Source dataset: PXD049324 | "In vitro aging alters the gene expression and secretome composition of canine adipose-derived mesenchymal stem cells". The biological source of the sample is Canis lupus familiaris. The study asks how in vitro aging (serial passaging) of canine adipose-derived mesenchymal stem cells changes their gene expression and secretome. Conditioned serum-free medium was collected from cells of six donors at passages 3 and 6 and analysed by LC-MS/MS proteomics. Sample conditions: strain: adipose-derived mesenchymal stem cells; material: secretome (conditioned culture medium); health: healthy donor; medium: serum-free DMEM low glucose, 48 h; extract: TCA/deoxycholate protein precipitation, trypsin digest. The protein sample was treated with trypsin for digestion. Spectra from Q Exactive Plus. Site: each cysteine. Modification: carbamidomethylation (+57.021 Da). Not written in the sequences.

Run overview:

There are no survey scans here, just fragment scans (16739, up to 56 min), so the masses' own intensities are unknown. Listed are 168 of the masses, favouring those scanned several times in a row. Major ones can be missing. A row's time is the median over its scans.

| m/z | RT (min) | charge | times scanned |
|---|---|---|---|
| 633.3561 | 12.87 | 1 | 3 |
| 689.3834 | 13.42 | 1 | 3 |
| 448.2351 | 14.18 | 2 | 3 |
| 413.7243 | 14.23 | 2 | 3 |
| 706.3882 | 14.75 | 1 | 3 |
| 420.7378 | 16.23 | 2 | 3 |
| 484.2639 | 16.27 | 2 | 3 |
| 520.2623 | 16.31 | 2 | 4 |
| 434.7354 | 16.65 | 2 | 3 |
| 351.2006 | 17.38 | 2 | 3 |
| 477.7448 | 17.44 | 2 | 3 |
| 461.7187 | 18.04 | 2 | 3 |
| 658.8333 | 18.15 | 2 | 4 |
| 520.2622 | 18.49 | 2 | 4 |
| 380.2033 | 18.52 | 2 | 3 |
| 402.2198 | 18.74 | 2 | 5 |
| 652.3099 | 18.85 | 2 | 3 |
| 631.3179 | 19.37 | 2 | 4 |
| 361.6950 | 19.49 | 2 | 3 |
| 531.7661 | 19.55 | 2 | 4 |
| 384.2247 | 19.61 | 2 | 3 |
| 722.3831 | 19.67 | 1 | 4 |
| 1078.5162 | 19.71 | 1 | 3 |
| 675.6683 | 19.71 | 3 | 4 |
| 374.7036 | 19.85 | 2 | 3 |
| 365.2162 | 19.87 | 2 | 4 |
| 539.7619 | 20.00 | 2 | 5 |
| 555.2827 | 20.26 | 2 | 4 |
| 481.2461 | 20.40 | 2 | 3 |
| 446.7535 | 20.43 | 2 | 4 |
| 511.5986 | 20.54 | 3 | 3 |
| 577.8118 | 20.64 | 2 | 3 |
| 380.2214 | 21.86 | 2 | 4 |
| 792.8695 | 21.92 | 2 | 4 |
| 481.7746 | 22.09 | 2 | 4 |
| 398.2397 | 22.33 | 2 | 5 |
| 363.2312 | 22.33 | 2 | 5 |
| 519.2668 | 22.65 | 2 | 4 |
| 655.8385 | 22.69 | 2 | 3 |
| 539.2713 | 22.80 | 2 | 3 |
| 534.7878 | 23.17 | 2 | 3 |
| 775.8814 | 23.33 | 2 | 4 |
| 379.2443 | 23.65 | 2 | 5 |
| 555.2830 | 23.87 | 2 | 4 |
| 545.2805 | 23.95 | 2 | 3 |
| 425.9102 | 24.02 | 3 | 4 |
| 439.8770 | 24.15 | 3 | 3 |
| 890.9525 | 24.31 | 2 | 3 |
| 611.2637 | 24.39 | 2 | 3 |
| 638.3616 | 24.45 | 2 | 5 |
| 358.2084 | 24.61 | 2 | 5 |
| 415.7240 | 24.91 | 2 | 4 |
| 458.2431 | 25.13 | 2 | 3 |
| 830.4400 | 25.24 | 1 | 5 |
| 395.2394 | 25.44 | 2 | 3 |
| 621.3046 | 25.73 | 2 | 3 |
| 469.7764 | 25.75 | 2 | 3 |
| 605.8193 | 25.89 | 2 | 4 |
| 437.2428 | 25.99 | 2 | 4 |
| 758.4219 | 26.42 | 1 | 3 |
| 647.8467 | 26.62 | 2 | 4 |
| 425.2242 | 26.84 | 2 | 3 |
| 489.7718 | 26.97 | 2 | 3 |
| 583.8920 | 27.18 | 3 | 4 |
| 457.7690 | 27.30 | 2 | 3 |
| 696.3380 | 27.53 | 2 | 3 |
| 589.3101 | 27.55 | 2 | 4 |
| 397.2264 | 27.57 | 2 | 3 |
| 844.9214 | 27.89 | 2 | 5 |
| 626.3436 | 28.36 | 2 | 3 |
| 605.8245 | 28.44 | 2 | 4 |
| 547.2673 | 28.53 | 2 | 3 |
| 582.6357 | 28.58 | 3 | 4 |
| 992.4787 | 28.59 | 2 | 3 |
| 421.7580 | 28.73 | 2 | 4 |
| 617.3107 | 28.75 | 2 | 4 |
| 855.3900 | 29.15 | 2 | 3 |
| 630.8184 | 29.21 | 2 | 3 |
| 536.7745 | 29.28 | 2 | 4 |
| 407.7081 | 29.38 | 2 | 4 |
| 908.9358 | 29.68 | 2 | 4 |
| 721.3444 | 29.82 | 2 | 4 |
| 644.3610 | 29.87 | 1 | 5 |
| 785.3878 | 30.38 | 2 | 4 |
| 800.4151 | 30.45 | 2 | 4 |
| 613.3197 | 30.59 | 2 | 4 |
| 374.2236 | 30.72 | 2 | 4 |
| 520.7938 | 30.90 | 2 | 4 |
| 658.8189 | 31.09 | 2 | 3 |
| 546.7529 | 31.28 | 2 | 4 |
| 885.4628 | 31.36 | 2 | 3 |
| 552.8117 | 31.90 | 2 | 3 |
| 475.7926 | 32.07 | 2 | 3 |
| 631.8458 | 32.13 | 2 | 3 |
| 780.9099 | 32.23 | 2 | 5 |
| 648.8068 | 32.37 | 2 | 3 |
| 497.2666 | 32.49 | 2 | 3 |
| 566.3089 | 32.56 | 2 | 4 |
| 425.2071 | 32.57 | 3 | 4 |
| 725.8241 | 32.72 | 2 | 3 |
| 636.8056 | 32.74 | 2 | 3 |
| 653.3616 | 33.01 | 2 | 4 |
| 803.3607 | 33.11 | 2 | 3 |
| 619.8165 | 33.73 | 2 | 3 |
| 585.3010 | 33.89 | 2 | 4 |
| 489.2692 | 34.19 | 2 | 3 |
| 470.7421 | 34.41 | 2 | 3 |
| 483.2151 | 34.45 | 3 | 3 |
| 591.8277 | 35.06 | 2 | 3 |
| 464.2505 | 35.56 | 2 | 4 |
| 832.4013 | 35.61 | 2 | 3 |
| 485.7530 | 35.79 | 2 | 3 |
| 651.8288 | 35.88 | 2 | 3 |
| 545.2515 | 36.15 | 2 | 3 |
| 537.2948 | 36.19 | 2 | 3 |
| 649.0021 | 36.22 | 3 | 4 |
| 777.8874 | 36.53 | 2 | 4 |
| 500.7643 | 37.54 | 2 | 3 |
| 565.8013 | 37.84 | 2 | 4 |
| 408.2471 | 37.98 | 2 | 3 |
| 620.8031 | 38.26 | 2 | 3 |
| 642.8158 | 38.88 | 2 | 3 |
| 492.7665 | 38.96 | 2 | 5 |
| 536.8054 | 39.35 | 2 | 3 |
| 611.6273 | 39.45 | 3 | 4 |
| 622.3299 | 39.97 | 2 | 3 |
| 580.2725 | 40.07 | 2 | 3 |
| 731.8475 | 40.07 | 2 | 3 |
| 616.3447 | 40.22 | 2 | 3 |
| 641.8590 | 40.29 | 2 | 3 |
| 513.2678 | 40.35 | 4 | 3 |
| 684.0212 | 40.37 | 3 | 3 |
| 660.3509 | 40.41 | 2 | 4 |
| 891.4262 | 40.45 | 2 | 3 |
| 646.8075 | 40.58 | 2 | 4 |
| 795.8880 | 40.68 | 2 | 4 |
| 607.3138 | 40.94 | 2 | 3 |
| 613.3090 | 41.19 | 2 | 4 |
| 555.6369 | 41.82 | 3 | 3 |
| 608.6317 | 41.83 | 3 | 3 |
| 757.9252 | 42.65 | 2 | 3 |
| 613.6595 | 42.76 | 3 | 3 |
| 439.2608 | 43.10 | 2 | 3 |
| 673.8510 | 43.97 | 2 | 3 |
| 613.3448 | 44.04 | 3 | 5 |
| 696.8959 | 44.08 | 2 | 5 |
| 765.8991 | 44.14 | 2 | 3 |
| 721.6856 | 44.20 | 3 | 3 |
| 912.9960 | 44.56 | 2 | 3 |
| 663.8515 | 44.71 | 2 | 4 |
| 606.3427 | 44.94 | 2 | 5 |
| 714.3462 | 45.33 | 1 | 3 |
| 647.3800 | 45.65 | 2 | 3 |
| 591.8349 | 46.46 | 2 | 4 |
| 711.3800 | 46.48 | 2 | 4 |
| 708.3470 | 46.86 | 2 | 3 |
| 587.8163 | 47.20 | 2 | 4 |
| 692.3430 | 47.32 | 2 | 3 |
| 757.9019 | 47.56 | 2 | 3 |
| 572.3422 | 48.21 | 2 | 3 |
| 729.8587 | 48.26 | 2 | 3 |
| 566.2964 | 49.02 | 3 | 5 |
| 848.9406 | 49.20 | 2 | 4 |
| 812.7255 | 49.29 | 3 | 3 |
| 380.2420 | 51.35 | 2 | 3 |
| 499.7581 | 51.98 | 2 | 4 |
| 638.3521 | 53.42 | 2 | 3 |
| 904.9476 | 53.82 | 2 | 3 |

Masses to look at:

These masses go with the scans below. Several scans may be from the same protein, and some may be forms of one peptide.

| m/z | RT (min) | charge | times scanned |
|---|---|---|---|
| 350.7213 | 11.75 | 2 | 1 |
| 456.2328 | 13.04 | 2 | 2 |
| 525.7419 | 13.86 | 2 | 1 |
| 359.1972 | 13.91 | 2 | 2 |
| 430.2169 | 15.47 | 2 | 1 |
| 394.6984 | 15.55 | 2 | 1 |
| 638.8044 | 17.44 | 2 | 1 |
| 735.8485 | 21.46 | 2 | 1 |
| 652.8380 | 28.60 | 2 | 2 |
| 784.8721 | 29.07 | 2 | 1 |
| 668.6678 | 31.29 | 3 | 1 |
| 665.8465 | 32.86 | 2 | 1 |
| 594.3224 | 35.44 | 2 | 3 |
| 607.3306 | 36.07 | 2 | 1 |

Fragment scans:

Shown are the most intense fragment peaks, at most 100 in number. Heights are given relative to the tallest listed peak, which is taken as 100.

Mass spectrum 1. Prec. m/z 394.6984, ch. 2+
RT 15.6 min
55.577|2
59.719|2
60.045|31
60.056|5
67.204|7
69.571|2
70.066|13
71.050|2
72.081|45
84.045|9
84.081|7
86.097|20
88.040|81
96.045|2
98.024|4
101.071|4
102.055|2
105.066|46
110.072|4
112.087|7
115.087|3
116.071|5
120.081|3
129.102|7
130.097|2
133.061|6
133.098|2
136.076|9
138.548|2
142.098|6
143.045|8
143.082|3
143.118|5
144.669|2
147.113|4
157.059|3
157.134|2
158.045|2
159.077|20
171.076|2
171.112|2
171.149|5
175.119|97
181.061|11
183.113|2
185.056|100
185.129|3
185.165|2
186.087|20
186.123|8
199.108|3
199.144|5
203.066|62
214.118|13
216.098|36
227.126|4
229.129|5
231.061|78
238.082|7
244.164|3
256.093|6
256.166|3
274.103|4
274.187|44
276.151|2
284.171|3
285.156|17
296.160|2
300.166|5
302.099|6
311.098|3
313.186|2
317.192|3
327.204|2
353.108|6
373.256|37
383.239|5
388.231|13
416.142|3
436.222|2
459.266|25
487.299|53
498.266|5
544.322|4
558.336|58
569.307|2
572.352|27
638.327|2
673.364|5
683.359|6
Best match: DDANVVR
How sure: 0.99
Other possibilities: nothing close
What each peak is:
mz,ion
72.081,Imm-V
88.040,a(1)
112.087,Imm-R-NH3
171.149,internal-VV-CO
175.119,y(1)
186.087,internal-AN
186.123,internal-NV-CO
199.144,internal-VV
203.066,a(2)
214.118,internal-NV
231.061,b(2)
274.103,a(3)
274.187,y(2)
285.156,internal-ANV
302.099,b(3)
313.186,internal-NVV
373.256,y(3)
416.142,b(4)
487.299,y(4)
558.336,y(5)
673.364,y(6)

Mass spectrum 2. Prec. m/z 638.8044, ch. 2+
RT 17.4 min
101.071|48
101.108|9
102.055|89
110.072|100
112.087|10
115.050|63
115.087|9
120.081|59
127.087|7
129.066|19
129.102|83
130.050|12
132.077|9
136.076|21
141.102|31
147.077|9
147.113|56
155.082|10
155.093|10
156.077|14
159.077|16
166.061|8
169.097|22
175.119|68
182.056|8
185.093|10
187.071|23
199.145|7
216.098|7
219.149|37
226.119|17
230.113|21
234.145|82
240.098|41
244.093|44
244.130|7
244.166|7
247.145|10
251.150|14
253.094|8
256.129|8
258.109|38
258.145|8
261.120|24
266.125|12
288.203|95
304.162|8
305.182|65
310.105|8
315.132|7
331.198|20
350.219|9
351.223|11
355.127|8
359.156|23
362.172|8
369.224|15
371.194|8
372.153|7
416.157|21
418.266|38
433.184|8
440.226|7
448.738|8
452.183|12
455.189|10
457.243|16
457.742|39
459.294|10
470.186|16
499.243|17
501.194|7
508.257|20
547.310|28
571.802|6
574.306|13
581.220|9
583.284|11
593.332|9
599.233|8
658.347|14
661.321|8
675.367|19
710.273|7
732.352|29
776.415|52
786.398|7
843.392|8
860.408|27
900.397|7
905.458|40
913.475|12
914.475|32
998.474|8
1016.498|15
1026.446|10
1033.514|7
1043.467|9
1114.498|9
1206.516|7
Best match: GGEQETQELASK
How sure: 0.99
Other possibilities: nothing close
What each peak is:
mz,ion
101.071,Imm-Q
101.108,Imm-K
102.055,Imm-E
115.050,b(2)
129.102,y(1)-H2O
147.113,y(1)
216.098,a(3)
234.145,y(2)
244.093,b(3)
305.182,y(3)
315.132,internal-GEQ
355.127,b(4)-NH3
359.156,internal-QET
371.194,internal-QEL
372.153,b(4)
418.266,y(4)
501.194,b(5)
508.257,y(9)-H2O++
547.310,y(5)
658.347,y(6)-NH3
675.367,y(6)
776.415,y(7)
905.458,y(8)
1016.498,y(9)-NH3
1026.446,b(10)-NH3
1033.514,y(9)
1043.467,b(10)
Further peaks fit a co-eluting peptide: VFDPQNDKPSK, charge 2, m/z 637.82; its peaks: b(2) 247.145, y(3) 331.198, b(3) 362.172, y(4) 459.294, y(8) 913.475

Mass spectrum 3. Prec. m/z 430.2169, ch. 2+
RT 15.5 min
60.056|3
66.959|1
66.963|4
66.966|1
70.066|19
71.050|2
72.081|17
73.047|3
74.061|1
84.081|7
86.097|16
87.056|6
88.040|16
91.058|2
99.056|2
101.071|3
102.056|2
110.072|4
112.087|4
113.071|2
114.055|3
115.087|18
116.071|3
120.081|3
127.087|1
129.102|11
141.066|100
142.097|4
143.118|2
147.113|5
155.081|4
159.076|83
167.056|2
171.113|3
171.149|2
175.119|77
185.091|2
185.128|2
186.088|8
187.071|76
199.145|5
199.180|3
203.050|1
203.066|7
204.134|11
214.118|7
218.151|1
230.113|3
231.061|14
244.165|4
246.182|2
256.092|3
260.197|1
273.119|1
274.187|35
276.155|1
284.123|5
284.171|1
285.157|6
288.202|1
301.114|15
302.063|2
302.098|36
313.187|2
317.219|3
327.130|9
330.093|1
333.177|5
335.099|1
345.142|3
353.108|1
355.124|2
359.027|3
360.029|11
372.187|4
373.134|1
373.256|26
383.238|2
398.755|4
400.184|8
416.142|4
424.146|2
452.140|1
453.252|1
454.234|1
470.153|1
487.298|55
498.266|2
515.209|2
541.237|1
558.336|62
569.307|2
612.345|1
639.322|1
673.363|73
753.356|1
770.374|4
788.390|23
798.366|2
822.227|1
Relative to scan 1, the neutral mass is about 71.04 Da heavier. The peaks in common include scan 1's y(1), y(2), y(3), y(4), y(5) and y(6). Shifted by that mass: scan 1's b(2) to 302.098 (b(3) here), b(3) to 373.134 (b(4) here).
Best match: ADDANVVR
How sure: 0.99
Other possibilities: nothing close
What each peak is:
mz,ion
72.081,Imm-V
87.056,Imm-N
88.040,Imm-D
112.087,Imm-R-NH3
159.076,a(2)
171.149,internal-VV-CO
175.119,y(1)
186.088,internal-AN
187.071,b(2)
199.145,internal-VV
203.066,internal-DD-CO
214.118,internal-NV
231.061,internal-DD
274.187,y(2)
285.157,internal-ANV
301.114,internal-DAN
302.098,b(3)
313.187,internal-NVV
345.142,a(4)
355.124,b(4)-H2O
373.134,b(4)
373.256,y(3)
400.184,internal-DANV
416.142,internal-DDAN
470.153,b(5)-NH3
487.298,y(4)
558.336,y(5)
673.363,y(6)
770.374,y(7)-H2O
788.390,y(7)

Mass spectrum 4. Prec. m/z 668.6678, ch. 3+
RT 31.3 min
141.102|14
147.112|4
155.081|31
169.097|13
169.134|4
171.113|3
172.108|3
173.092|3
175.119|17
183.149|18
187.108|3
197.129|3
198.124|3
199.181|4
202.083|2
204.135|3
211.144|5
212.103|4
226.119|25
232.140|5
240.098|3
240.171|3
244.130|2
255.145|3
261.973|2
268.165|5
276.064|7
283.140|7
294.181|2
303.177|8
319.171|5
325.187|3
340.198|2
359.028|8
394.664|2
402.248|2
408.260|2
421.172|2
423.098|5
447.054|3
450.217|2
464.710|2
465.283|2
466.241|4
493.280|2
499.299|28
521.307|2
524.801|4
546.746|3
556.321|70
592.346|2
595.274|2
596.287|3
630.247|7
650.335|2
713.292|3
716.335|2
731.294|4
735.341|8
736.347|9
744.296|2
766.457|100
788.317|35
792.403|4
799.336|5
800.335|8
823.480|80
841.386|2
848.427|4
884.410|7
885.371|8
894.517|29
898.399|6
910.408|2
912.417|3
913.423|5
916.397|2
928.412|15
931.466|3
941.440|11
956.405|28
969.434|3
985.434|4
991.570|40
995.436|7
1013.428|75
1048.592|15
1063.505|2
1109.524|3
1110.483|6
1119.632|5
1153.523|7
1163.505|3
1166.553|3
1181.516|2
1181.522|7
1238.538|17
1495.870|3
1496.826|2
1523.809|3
Best match: N[Deamidated]GDRGETGPAGPAGPIGPVGAR
How sure: 0.95
Other possibilities: nothing close
What each peak is:
mz,ion
141.102,internal-PA-CO
155.081,internal-GP
169.097,internal-PA
169.134,internal-PV-CO
171.113,internal-IG
175.119,y(1)
183.149,internal-PI-CO
197.129,internal-PV
211.144,internal-PI
226.119,internal-GPA
268.165,internal-GPI
283.140,internal-GPAG
303.177,y(3)
325.187,internal-GPIG
394.664,b(8)++
402.248,y(4)
493.280,internal-PAGPIG
499.299,y(5)
521.307,internal-PIGPVG
524.801,y(12)++
556.321,y(6)
630.247,b(6)
713.292,b(7)-H2O
716.335,b(16)-NH3++
731.294,b(7)
766.457,y(8)
788.317,b(8)
823.480,y(9)
885.371,b(9)
894.517,y(10)
928.412,a(10)
956.405,b(10)
985.434,a(11)
991.570,y(11)
1013.428,b(11)
1048.592,y(12)
1110.483,b(12)
1119.632,y(13)
1153.523,a(13)
1163.505,b(13)-H2O
1181.516,b(13)
1238.538,b(14)

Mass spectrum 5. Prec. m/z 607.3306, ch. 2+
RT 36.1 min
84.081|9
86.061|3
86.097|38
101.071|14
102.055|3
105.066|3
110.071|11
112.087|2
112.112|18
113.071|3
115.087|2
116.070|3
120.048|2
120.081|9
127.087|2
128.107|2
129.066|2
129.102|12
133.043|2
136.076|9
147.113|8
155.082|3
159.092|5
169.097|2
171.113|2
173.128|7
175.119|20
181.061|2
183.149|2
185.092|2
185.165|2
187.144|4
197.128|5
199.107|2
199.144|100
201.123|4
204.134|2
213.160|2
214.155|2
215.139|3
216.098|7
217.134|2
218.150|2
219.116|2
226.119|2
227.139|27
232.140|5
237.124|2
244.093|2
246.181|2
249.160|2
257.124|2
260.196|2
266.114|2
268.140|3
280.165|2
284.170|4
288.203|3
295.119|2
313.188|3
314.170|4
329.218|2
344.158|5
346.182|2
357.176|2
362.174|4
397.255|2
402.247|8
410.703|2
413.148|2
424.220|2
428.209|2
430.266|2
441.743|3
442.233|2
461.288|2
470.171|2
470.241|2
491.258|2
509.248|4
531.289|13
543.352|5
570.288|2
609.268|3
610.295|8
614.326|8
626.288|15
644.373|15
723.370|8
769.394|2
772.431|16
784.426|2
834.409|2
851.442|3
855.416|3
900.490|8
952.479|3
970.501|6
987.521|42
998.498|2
Best match: [Delta:H(2)C(2)]-SLSQQIENIR
How sure: 0.75
Other possibilities: nothing close
What each peak is:
mz,ion
86.061,a(1)
86.097,Imm-L/I
101.071,Imm-Q
102.055,Imm-E
112.087,Imm-R-NH3
173.128,internal-LS-CO
175.119,y(1)
199.144,a(2)
201.123,internal-LS
216.098,internal-SQ
227.139,b(2)
244.093,internal-EN
257.124,internal-QQ
288.203,y(2)
314.170,b(3)
344.158,internal-SQQ
357.176,internal-IEN
402.247,y(3)
424.220,b(4)-H2O
441.743,y(7)-H2O++
442.233,b(4)
531.289,y(4)
570.288,b(5)
644.373,y(5)
772.431,y(6)
900.490,y(7)
970.501,y(8)-NH3
987.521,y(8)

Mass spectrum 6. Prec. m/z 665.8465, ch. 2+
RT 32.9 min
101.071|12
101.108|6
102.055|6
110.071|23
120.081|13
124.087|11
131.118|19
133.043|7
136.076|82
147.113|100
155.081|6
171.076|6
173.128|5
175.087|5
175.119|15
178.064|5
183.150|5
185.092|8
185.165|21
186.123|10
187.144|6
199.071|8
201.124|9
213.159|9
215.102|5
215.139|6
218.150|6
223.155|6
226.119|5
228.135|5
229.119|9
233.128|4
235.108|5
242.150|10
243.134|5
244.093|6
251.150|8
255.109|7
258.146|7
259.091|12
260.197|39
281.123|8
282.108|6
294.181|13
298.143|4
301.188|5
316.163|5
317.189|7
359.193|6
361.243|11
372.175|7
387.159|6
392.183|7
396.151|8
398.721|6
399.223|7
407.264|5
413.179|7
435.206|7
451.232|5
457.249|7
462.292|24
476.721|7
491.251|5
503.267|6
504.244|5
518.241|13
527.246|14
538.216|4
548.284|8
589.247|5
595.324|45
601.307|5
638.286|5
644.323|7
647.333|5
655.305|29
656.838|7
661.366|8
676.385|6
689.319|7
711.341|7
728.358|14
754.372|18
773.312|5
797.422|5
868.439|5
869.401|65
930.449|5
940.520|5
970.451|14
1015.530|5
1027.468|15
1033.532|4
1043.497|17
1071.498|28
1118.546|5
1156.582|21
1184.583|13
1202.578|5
Best match: [Delta:H(2)C(2)]-DRDLEVDTTLK
How sure: 0.80
Other possibilities: nothing close
What each peak is:
mz,ion
101.108,Imm-K
102.055,Imm-E
147.113,y(1)
187.144,internal-TL-CO
201.124,internal-DL-CO
215.102,internal-VD
215.139,internal-TL
229.119,internal-DL
243.134,internal-LE
260.197,y(2)
281.123,b(2)-NH3
361.243,y(3)
396.151,b(3)-NH3
413.179,b(3)
435.206,b(7)++
462.292,y(4)
476.721,b(8)-H2O++
527.246,b(9)-H2O++
595.324,y(10)++
638.286,b(5)-NH3
655.305,b(5)
656.838,parent-H2O++
676.385,y(6)
754.372,b(6)
869.401,b(7)
970.451,b(8)
1015.530,y(9)-H2O
1033.532,y(9)
1043.497,a(9)
1071.498,b(9)
1156.582,a(10)
1184.583,b(10)

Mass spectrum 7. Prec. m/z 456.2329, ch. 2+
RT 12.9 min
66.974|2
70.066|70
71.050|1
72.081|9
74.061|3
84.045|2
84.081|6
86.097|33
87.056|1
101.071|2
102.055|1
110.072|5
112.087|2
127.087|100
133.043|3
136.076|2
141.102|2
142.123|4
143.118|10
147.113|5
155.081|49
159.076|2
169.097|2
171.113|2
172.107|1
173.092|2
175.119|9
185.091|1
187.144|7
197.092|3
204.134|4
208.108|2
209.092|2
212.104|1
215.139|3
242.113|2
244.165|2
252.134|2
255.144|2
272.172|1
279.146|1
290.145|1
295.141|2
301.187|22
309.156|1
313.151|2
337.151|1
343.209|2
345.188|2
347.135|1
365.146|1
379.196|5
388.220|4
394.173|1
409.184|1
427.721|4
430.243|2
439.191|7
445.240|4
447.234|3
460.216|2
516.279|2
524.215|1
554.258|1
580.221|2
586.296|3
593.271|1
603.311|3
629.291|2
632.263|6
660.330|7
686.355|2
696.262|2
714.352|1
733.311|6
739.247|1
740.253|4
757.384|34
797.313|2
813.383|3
Best match: GPPGSAGSPGK
How sure: 0.99
Other possibilities: nothing close
What each peak is:
mz,ion
70.066,Imm-P
84.081,Imm-K-NH3
127.087,a(2)
147.113,y(1)
155.081,b(2)
159.076,internal-SA
185.091,internal-SP
204.134,y(2)
242.113,internal-PGS
252.134,b(3)
301.187,y(3)
309.156,b(4)
313.151,internal-PGSA
379.196,y(9)++
388.220,y(4)
427.721,y(10)++
445.240,y(5)
516.279,y(6)
593.271,b(8)-H2O
603.311,y(7)
660.330,y(8)
757.384,y(9)

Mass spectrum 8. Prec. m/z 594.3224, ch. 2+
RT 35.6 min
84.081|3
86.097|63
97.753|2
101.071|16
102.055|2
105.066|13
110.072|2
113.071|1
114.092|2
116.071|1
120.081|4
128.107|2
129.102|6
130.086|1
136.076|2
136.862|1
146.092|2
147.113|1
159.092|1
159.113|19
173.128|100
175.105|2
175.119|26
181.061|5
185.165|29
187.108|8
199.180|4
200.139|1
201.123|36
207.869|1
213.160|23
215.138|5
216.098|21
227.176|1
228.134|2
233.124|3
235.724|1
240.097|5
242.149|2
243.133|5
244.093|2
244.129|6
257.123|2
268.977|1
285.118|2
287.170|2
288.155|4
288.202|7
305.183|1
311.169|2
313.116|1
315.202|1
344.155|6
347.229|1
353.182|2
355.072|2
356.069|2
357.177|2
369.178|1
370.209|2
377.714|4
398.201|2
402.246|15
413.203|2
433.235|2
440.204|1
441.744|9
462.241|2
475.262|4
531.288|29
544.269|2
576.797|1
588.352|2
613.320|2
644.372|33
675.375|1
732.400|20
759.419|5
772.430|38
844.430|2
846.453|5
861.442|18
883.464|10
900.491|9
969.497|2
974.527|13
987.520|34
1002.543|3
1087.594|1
Best match: SLSQQIENIR
How sure: 0.99
Other possibilities: nothing close
What each peak is:
mz,ion
86.097,Imm-L/I
101.071,Imm-Q
102.055,Imm-E
173.128,a(2)
175.119,y(1)
200.139,internal-NI-CO
201.123,b(2)
215.138,internal-IE-CO
216.098,internal-SQ
228.134,internal-NI
242.149,internal-QI
243.133,internal-IE
244.093,internal-EN
257.123,internal-QQ
288.155,b(3)
288.202,y(2)
344.155,internal-SQQ
357.177,internal-IEN
370.209,internal-QQI
377.714,y(6)-H2O++
398.201,b(4)-H2O
402.246,y(3)
441.744,y(7)-H2O++
531.288,y(4)
544.269,b(5)
644.372,y(5)
772.430,y(6)
883.464,y(7)-NH3
900.491,y(7)
987.520,y(8)

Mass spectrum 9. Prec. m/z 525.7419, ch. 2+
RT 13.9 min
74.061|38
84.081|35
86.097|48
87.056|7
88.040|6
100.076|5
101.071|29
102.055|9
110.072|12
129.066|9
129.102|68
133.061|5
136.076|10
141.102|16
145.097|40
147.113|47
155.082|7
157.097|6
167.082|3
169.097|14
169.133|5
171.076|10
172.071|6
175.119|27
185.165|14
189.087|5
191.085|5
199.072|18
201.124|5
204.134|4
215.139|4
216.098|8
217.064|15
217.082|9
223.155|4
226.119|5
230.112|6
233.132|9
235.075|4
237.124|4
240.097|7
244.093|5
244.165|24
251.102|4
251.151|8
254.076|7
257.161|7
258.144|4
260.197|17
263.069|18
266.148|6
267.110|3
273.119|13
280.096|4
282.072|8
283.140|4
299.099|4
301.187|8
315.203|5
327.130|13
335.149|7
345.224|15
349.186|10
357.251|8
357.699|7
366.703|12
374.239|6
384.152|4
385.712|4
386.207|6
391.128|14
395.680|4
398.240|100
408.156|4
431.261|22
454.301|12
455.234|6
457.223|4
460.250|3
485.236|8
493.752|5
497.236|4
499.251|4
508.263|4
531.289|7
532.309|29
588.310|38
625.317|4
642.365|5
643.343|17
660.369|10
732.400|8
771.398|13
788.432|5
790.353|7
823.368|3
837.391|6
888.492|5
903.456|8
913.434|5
Best match: M[Oxidation]DQQTGNLK
How sure: 0.90
Other possibilities: nothing close
What each peak is:
mz,ion
74.061,Imm-T
84.081,Imm-K-NH3
86.097,Imm-L/I
87.056,Imm-N
88.040,Imm-D
101.071,Imm-Q
129.102,y(1)-H2O
147.113,y(1)
199.072,b(2)-CH4SO
235.075,a(2)
258.144,y(5)-NH3++
260.197,y(2)
263.069,b(2)
273.119,internal-TGN
327.130,b(3)-CH4SO
374.239,y(3)
385.712,y(7)-H2O++
386.207,y(7)-NH3++
391.128,b(3)
431.261,y(4)
493.752,parent-CH4SO++
532.309,y(5)
643.343,y(6)-NH3
660.369,y(6)
771.398,y(7)-NH3
788.432,y(7)
903.456,y(8)

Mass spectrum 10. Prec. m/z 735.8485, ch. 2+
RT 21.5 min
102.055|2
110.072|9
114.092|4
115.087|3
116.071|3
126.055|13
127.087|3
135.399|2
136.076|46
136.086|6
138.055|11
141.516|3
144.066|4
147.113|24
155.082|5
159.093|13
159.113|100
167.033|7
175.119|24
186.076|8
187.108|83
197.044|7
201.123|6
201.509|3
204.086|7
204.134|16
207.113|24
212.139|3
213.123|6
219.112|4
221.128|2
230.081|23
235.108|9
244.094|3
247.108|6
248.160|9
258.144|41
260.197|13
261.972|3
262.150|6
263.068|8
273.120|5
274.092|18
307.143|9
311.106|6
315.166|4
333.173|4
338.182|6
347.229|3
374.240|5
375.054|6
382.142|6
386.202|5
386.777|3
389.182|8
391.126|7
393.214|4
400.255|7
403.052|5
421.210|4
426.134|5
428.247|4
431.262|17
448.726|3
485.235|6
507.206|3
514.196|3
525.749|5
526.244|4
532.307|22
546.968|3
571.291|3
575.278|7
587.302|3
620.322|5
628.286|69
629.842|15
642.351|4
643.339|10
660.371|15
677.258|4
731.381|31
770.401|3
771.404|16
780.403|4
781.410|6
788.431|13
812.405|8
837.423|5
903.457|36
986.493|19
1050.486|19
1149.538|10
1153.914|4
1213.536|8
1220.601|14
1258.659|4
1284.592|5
Against scan 9, the neutral mass is about 420.21 Da heavier. Shared peaks include scan 9's y(1), y(2), y(3), y(4), y(5), y(6), y(7) and y(8).
Best match: SVAYM[Oxidation]DQQTGNLK
How sure: 0.99
Other possibilities: nothing close
What each peak is:
mz,ion
136.076,Imm-Y
147.113,y(1)
159.113,a(2)
187.108,b(2)
207.113,internal-AY-CO
235.108,internal-AY
244.094,internal-DQ
258.144,b(3)
260.197,y(2)
263.068,internal-M[Oxidation]D
273.120,internal-TGN
311.106,internal-YM[Oxidation]
374.240,y(3)
382.142,internal-AYM[Oxidation]
386.202,y(7)-NH3++
391.126,internal-M[Oxidation]DQ
393.214,a(4)
421.210,b(4)
426.134,internal-YM[Oxidation]D
431.262,y(4)
525.749,y(9)++
532.307,y(5)
642.351,y(6)-H2O
643.339,y(6)-NH3
660.371,y(6)
771.404,y(7)-NH3
788.431,y(7)
903.457,y(8)
986.493,y(9)-CH4SO
1050.486,y(9)
1213.536,y(10)
1284.592,y(11)

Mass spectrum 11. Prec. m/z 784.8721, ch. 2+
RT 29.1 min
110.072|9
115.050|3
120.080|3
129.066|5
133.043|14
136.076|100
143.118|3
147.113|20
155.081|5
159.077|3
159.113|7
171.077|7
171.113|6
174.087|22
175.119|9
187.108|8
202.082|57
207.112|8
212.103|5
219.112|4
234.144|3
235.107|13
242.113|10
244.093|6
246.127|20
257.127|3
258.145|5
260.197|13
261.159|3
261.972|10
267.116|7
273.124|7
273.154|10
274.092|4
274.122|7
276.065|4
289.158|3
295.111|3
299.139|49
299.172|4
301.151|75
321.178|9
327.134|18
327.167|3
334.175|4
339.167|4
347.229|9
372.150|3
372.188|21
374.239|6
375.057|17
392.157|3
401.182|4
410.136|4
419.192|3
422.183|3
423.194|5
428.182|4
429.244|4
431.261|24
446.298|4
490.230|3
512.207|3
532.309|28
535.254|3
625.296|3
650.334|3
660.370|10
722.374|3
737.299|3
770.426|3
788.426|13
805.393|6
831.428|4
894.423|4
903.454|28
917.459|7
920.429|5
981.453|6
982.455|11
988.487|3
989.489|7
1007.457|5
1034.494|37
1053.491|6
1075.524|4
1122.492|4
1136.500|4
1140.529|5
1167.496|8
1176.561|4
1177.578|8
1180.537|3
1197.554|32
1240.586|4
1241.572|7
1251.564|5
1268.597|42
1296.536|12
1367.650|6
Compared with scan 10, the neutral mass is about 98.05 Da heavier. Recurring here: scan 10's y(1), y(2), y(3), y(4), y(5), y(6), y(7) and y(8).
Best match: NSVAYMDQQTGNLK
How sure: 0.99
Other possibilities: nothing close
What each peak is:
mz,ion
136.076,Imm-Y
143.118,internal-VA-CO
147.113,y(1)
159.077,internal-TG
159.113,internal-SV-CO
171.113,internal-VA
174.087,a(2)
187.108,internal-SV
202.082,b(2)
207.112,internal-AY-CO
235.107,internal-AY
244.093,internal-DQ
258.145,internal-SVA
260.197,y(2)
267.116,internal-YM-CO
273.154,a(3)
295.111,internal-YM
301.151,b(3)
334.175,internal-VAY
372.150,internal-DQQ
372.188,b(4)
374.239,y(3)
410.136,internal-YMD
431.261,y(4)
532.309,y(5)
535.254,b(5)
660.370,y(6)
788.426,y(7)
903.454,y(8)
1034.494,y(9)
1180.537,y(10)-NH3
1197.554,y(10)
1251.564,y(11)-NH3
1268.597,y(11)

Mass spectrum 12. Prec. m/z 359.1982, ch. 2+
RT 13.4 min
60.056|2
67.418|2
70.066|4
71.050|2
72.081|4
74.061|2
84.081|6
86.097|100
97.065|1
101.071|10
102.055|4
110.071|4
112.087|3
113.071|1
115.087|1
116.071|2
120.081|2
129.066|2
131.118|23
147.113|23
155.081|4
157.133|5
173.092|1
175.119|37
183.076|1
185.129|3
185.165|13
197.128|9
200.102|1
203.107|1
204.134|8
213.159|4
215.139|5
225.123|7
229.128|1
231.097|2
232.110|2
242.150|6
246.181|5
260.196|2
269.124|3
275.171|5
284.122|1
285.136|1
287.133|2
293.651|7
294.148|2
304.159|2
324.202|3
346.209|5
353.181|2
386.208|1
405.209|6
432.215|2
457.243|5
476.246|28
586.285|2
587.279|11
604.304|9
Best match: QLANSGK
How sure: 0.65
Other possibilities: nothing close
What each peak is:
mz,ion
84.081,Imm-K-NH3
86.097,Imm-L/I
101.071,a(1)
147.113,y(1)
157.133,internal-LA-CO
185.129,internal-LA
203.107,y(4)++
204.134,y(2)
225.123,b(2)-NH3
242.150,b(2)
405.209,y(4)
476.246,y(5)

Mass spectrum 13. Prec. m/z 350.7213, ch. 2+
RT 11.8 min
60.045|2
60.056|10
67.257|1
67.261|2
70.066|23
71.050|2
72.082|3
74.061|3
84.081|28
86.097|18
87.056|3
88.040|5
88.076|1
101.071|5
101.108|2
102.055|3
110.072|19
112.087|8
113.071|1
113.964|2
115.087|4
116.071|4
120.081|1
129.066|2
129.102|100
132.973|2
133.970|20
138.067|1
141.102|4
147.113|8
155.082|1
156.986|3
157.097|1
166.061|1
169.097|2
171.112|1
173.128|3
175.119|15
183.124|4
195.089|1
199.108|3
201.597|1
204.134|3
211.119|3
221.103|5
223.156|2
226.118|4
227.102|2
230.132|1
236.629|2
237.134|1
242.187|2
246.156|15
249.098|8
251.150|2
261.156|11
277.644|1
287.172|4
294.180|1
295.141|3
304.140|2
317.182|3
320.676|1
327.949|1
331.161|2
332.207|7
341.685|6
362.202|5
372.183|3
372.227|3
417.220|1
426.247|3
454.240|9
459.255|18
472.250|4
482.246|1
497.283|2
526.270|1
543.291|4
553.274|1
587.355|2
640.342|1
Best match: not identified

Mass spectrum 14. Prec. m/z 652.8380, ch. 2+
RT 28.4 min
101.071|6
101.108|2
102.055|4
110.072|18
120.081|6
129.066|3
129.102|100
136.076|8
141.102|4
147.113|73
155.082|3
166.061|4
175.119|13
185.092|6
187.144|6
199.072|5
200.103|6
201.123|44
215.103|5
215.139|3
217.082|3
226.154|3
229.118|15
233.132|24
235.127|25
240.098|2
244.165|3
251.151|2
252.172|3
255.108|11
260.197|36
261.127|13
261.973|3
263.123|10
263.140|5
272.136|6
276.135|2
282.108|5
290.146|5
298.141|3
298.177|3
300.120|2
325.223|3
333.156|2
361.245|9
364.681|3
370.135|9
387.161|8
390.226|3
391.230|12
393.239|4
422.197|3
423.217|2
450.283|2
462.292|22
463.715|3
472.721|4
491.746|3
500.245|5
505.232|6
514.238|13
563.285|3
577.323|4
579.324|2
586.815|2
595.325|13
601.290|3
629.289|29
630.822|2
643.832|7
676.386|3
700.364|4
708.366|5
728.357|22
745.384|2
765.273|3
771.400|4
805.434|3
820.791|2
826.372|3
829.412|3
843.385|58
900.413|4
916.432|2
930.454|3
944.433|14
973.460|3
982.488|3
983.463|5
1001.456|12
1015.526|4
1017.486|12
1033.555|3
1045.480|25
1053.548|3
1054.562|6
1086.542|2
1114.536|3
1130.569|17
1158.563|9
Best match: DRDLEVDTTLK
How sure: 0.99
Other possibilities: nothing close
What each peak is:
mz,ion
101.108,Imm-K
102.055,Imm-E
129.102,y(1)-H2O
147.113,y(1)
187.144,internal-TL-CO
199.072,internal-DT-H2O
201.123,internal-DL-CO
215.103,internal-VD
215.139,internal-TL
217.082,internal-DT
229.118,internal-DL
255.108,b(2)-NH3
260.197,y(2)
272.136,b(2)
361.245,y(3)
364.681,b(6)++
370.135,b(3)-NH3
387.161,b(3)
422.197,b(7)++
462.292,y(4)
463.715,b(8)-H2O++
472.721,b(8)++
500.245,b(4)
514.238,b(9)-H2O++
577.323,y(5)
586.815,y(10)-NH3++
595.325,y(10)++
601.290,a(5)
629.289,b(5)
643.832,parent-H2O++
676.386,y(6)
700.364,a(6)
728.357,b(6)
805.434,y(7)
843.385,b(7)
916.432,a(8)
944.433,b(8)
1015.526,y(9)-H2O
1017.486,a(9)
1045.480,b(9)
1130.569,a(10)
1158.563,b(10)

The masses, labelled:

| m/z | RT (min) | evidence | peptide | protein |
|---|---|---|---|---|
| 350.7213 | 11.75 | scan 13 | unassigned | - |
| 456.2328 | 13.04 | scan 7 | GPPGSAGSPGK | COL1A1 |
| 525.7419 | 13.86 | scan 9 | M[Oxidation]DQQTGNLK | COL1A1 |
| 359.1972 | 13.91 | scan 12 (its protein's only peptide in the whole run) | QLANSGK (uncertain) | KDM4C, if the peptide is right (rests on one peptide) |
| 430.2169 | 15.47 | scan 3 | ADDANVVR | COL1A1 |
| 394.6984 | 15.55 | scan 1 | DDANVVR | COL1A1 |
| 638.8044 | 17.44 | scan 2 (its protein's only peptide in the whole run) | GGEQETQELASK | PURB (rests on one peptide) |
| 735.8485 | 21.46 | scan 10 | SVAYM[Oxidation]DQQTGNLK | COL1A1 |
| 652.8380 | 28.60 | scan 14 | DRDLEVDTTLK | COL1A1 |
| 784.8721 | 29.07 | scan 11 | NSVAYMDQQTGNLK | COL1A1 |
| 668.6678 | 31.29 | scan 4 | N[Deamidated]GDRGETGPAGPAGPIGPVGAR | COL1A1 |
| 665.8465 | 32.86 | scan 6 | [Delta:H(2)C(2)]-DRDLEVDTTLK (uncertain) | COL1A1, if the peptide is right |
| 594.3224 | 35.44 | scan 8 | SLSQQIENIR | COL1A1 |
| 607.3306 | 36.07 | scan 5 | [Delta:H(2)C(2)]-SLSQQIENIR (uncertain) | COL1A1, if the peptide is right |

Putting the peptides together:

- Scans 1, 3, 4, 7, 8, 9, 10, 11 and 14: 9 peptides of Collagen alpha-1(I) chain (COL1A1, Q9XSJ7). These scans cover residues 1059-1080, 1138-1148, 1214-1242 and 1368-1381 of its 1460 residues. Scans 5 and 6 may belong here too.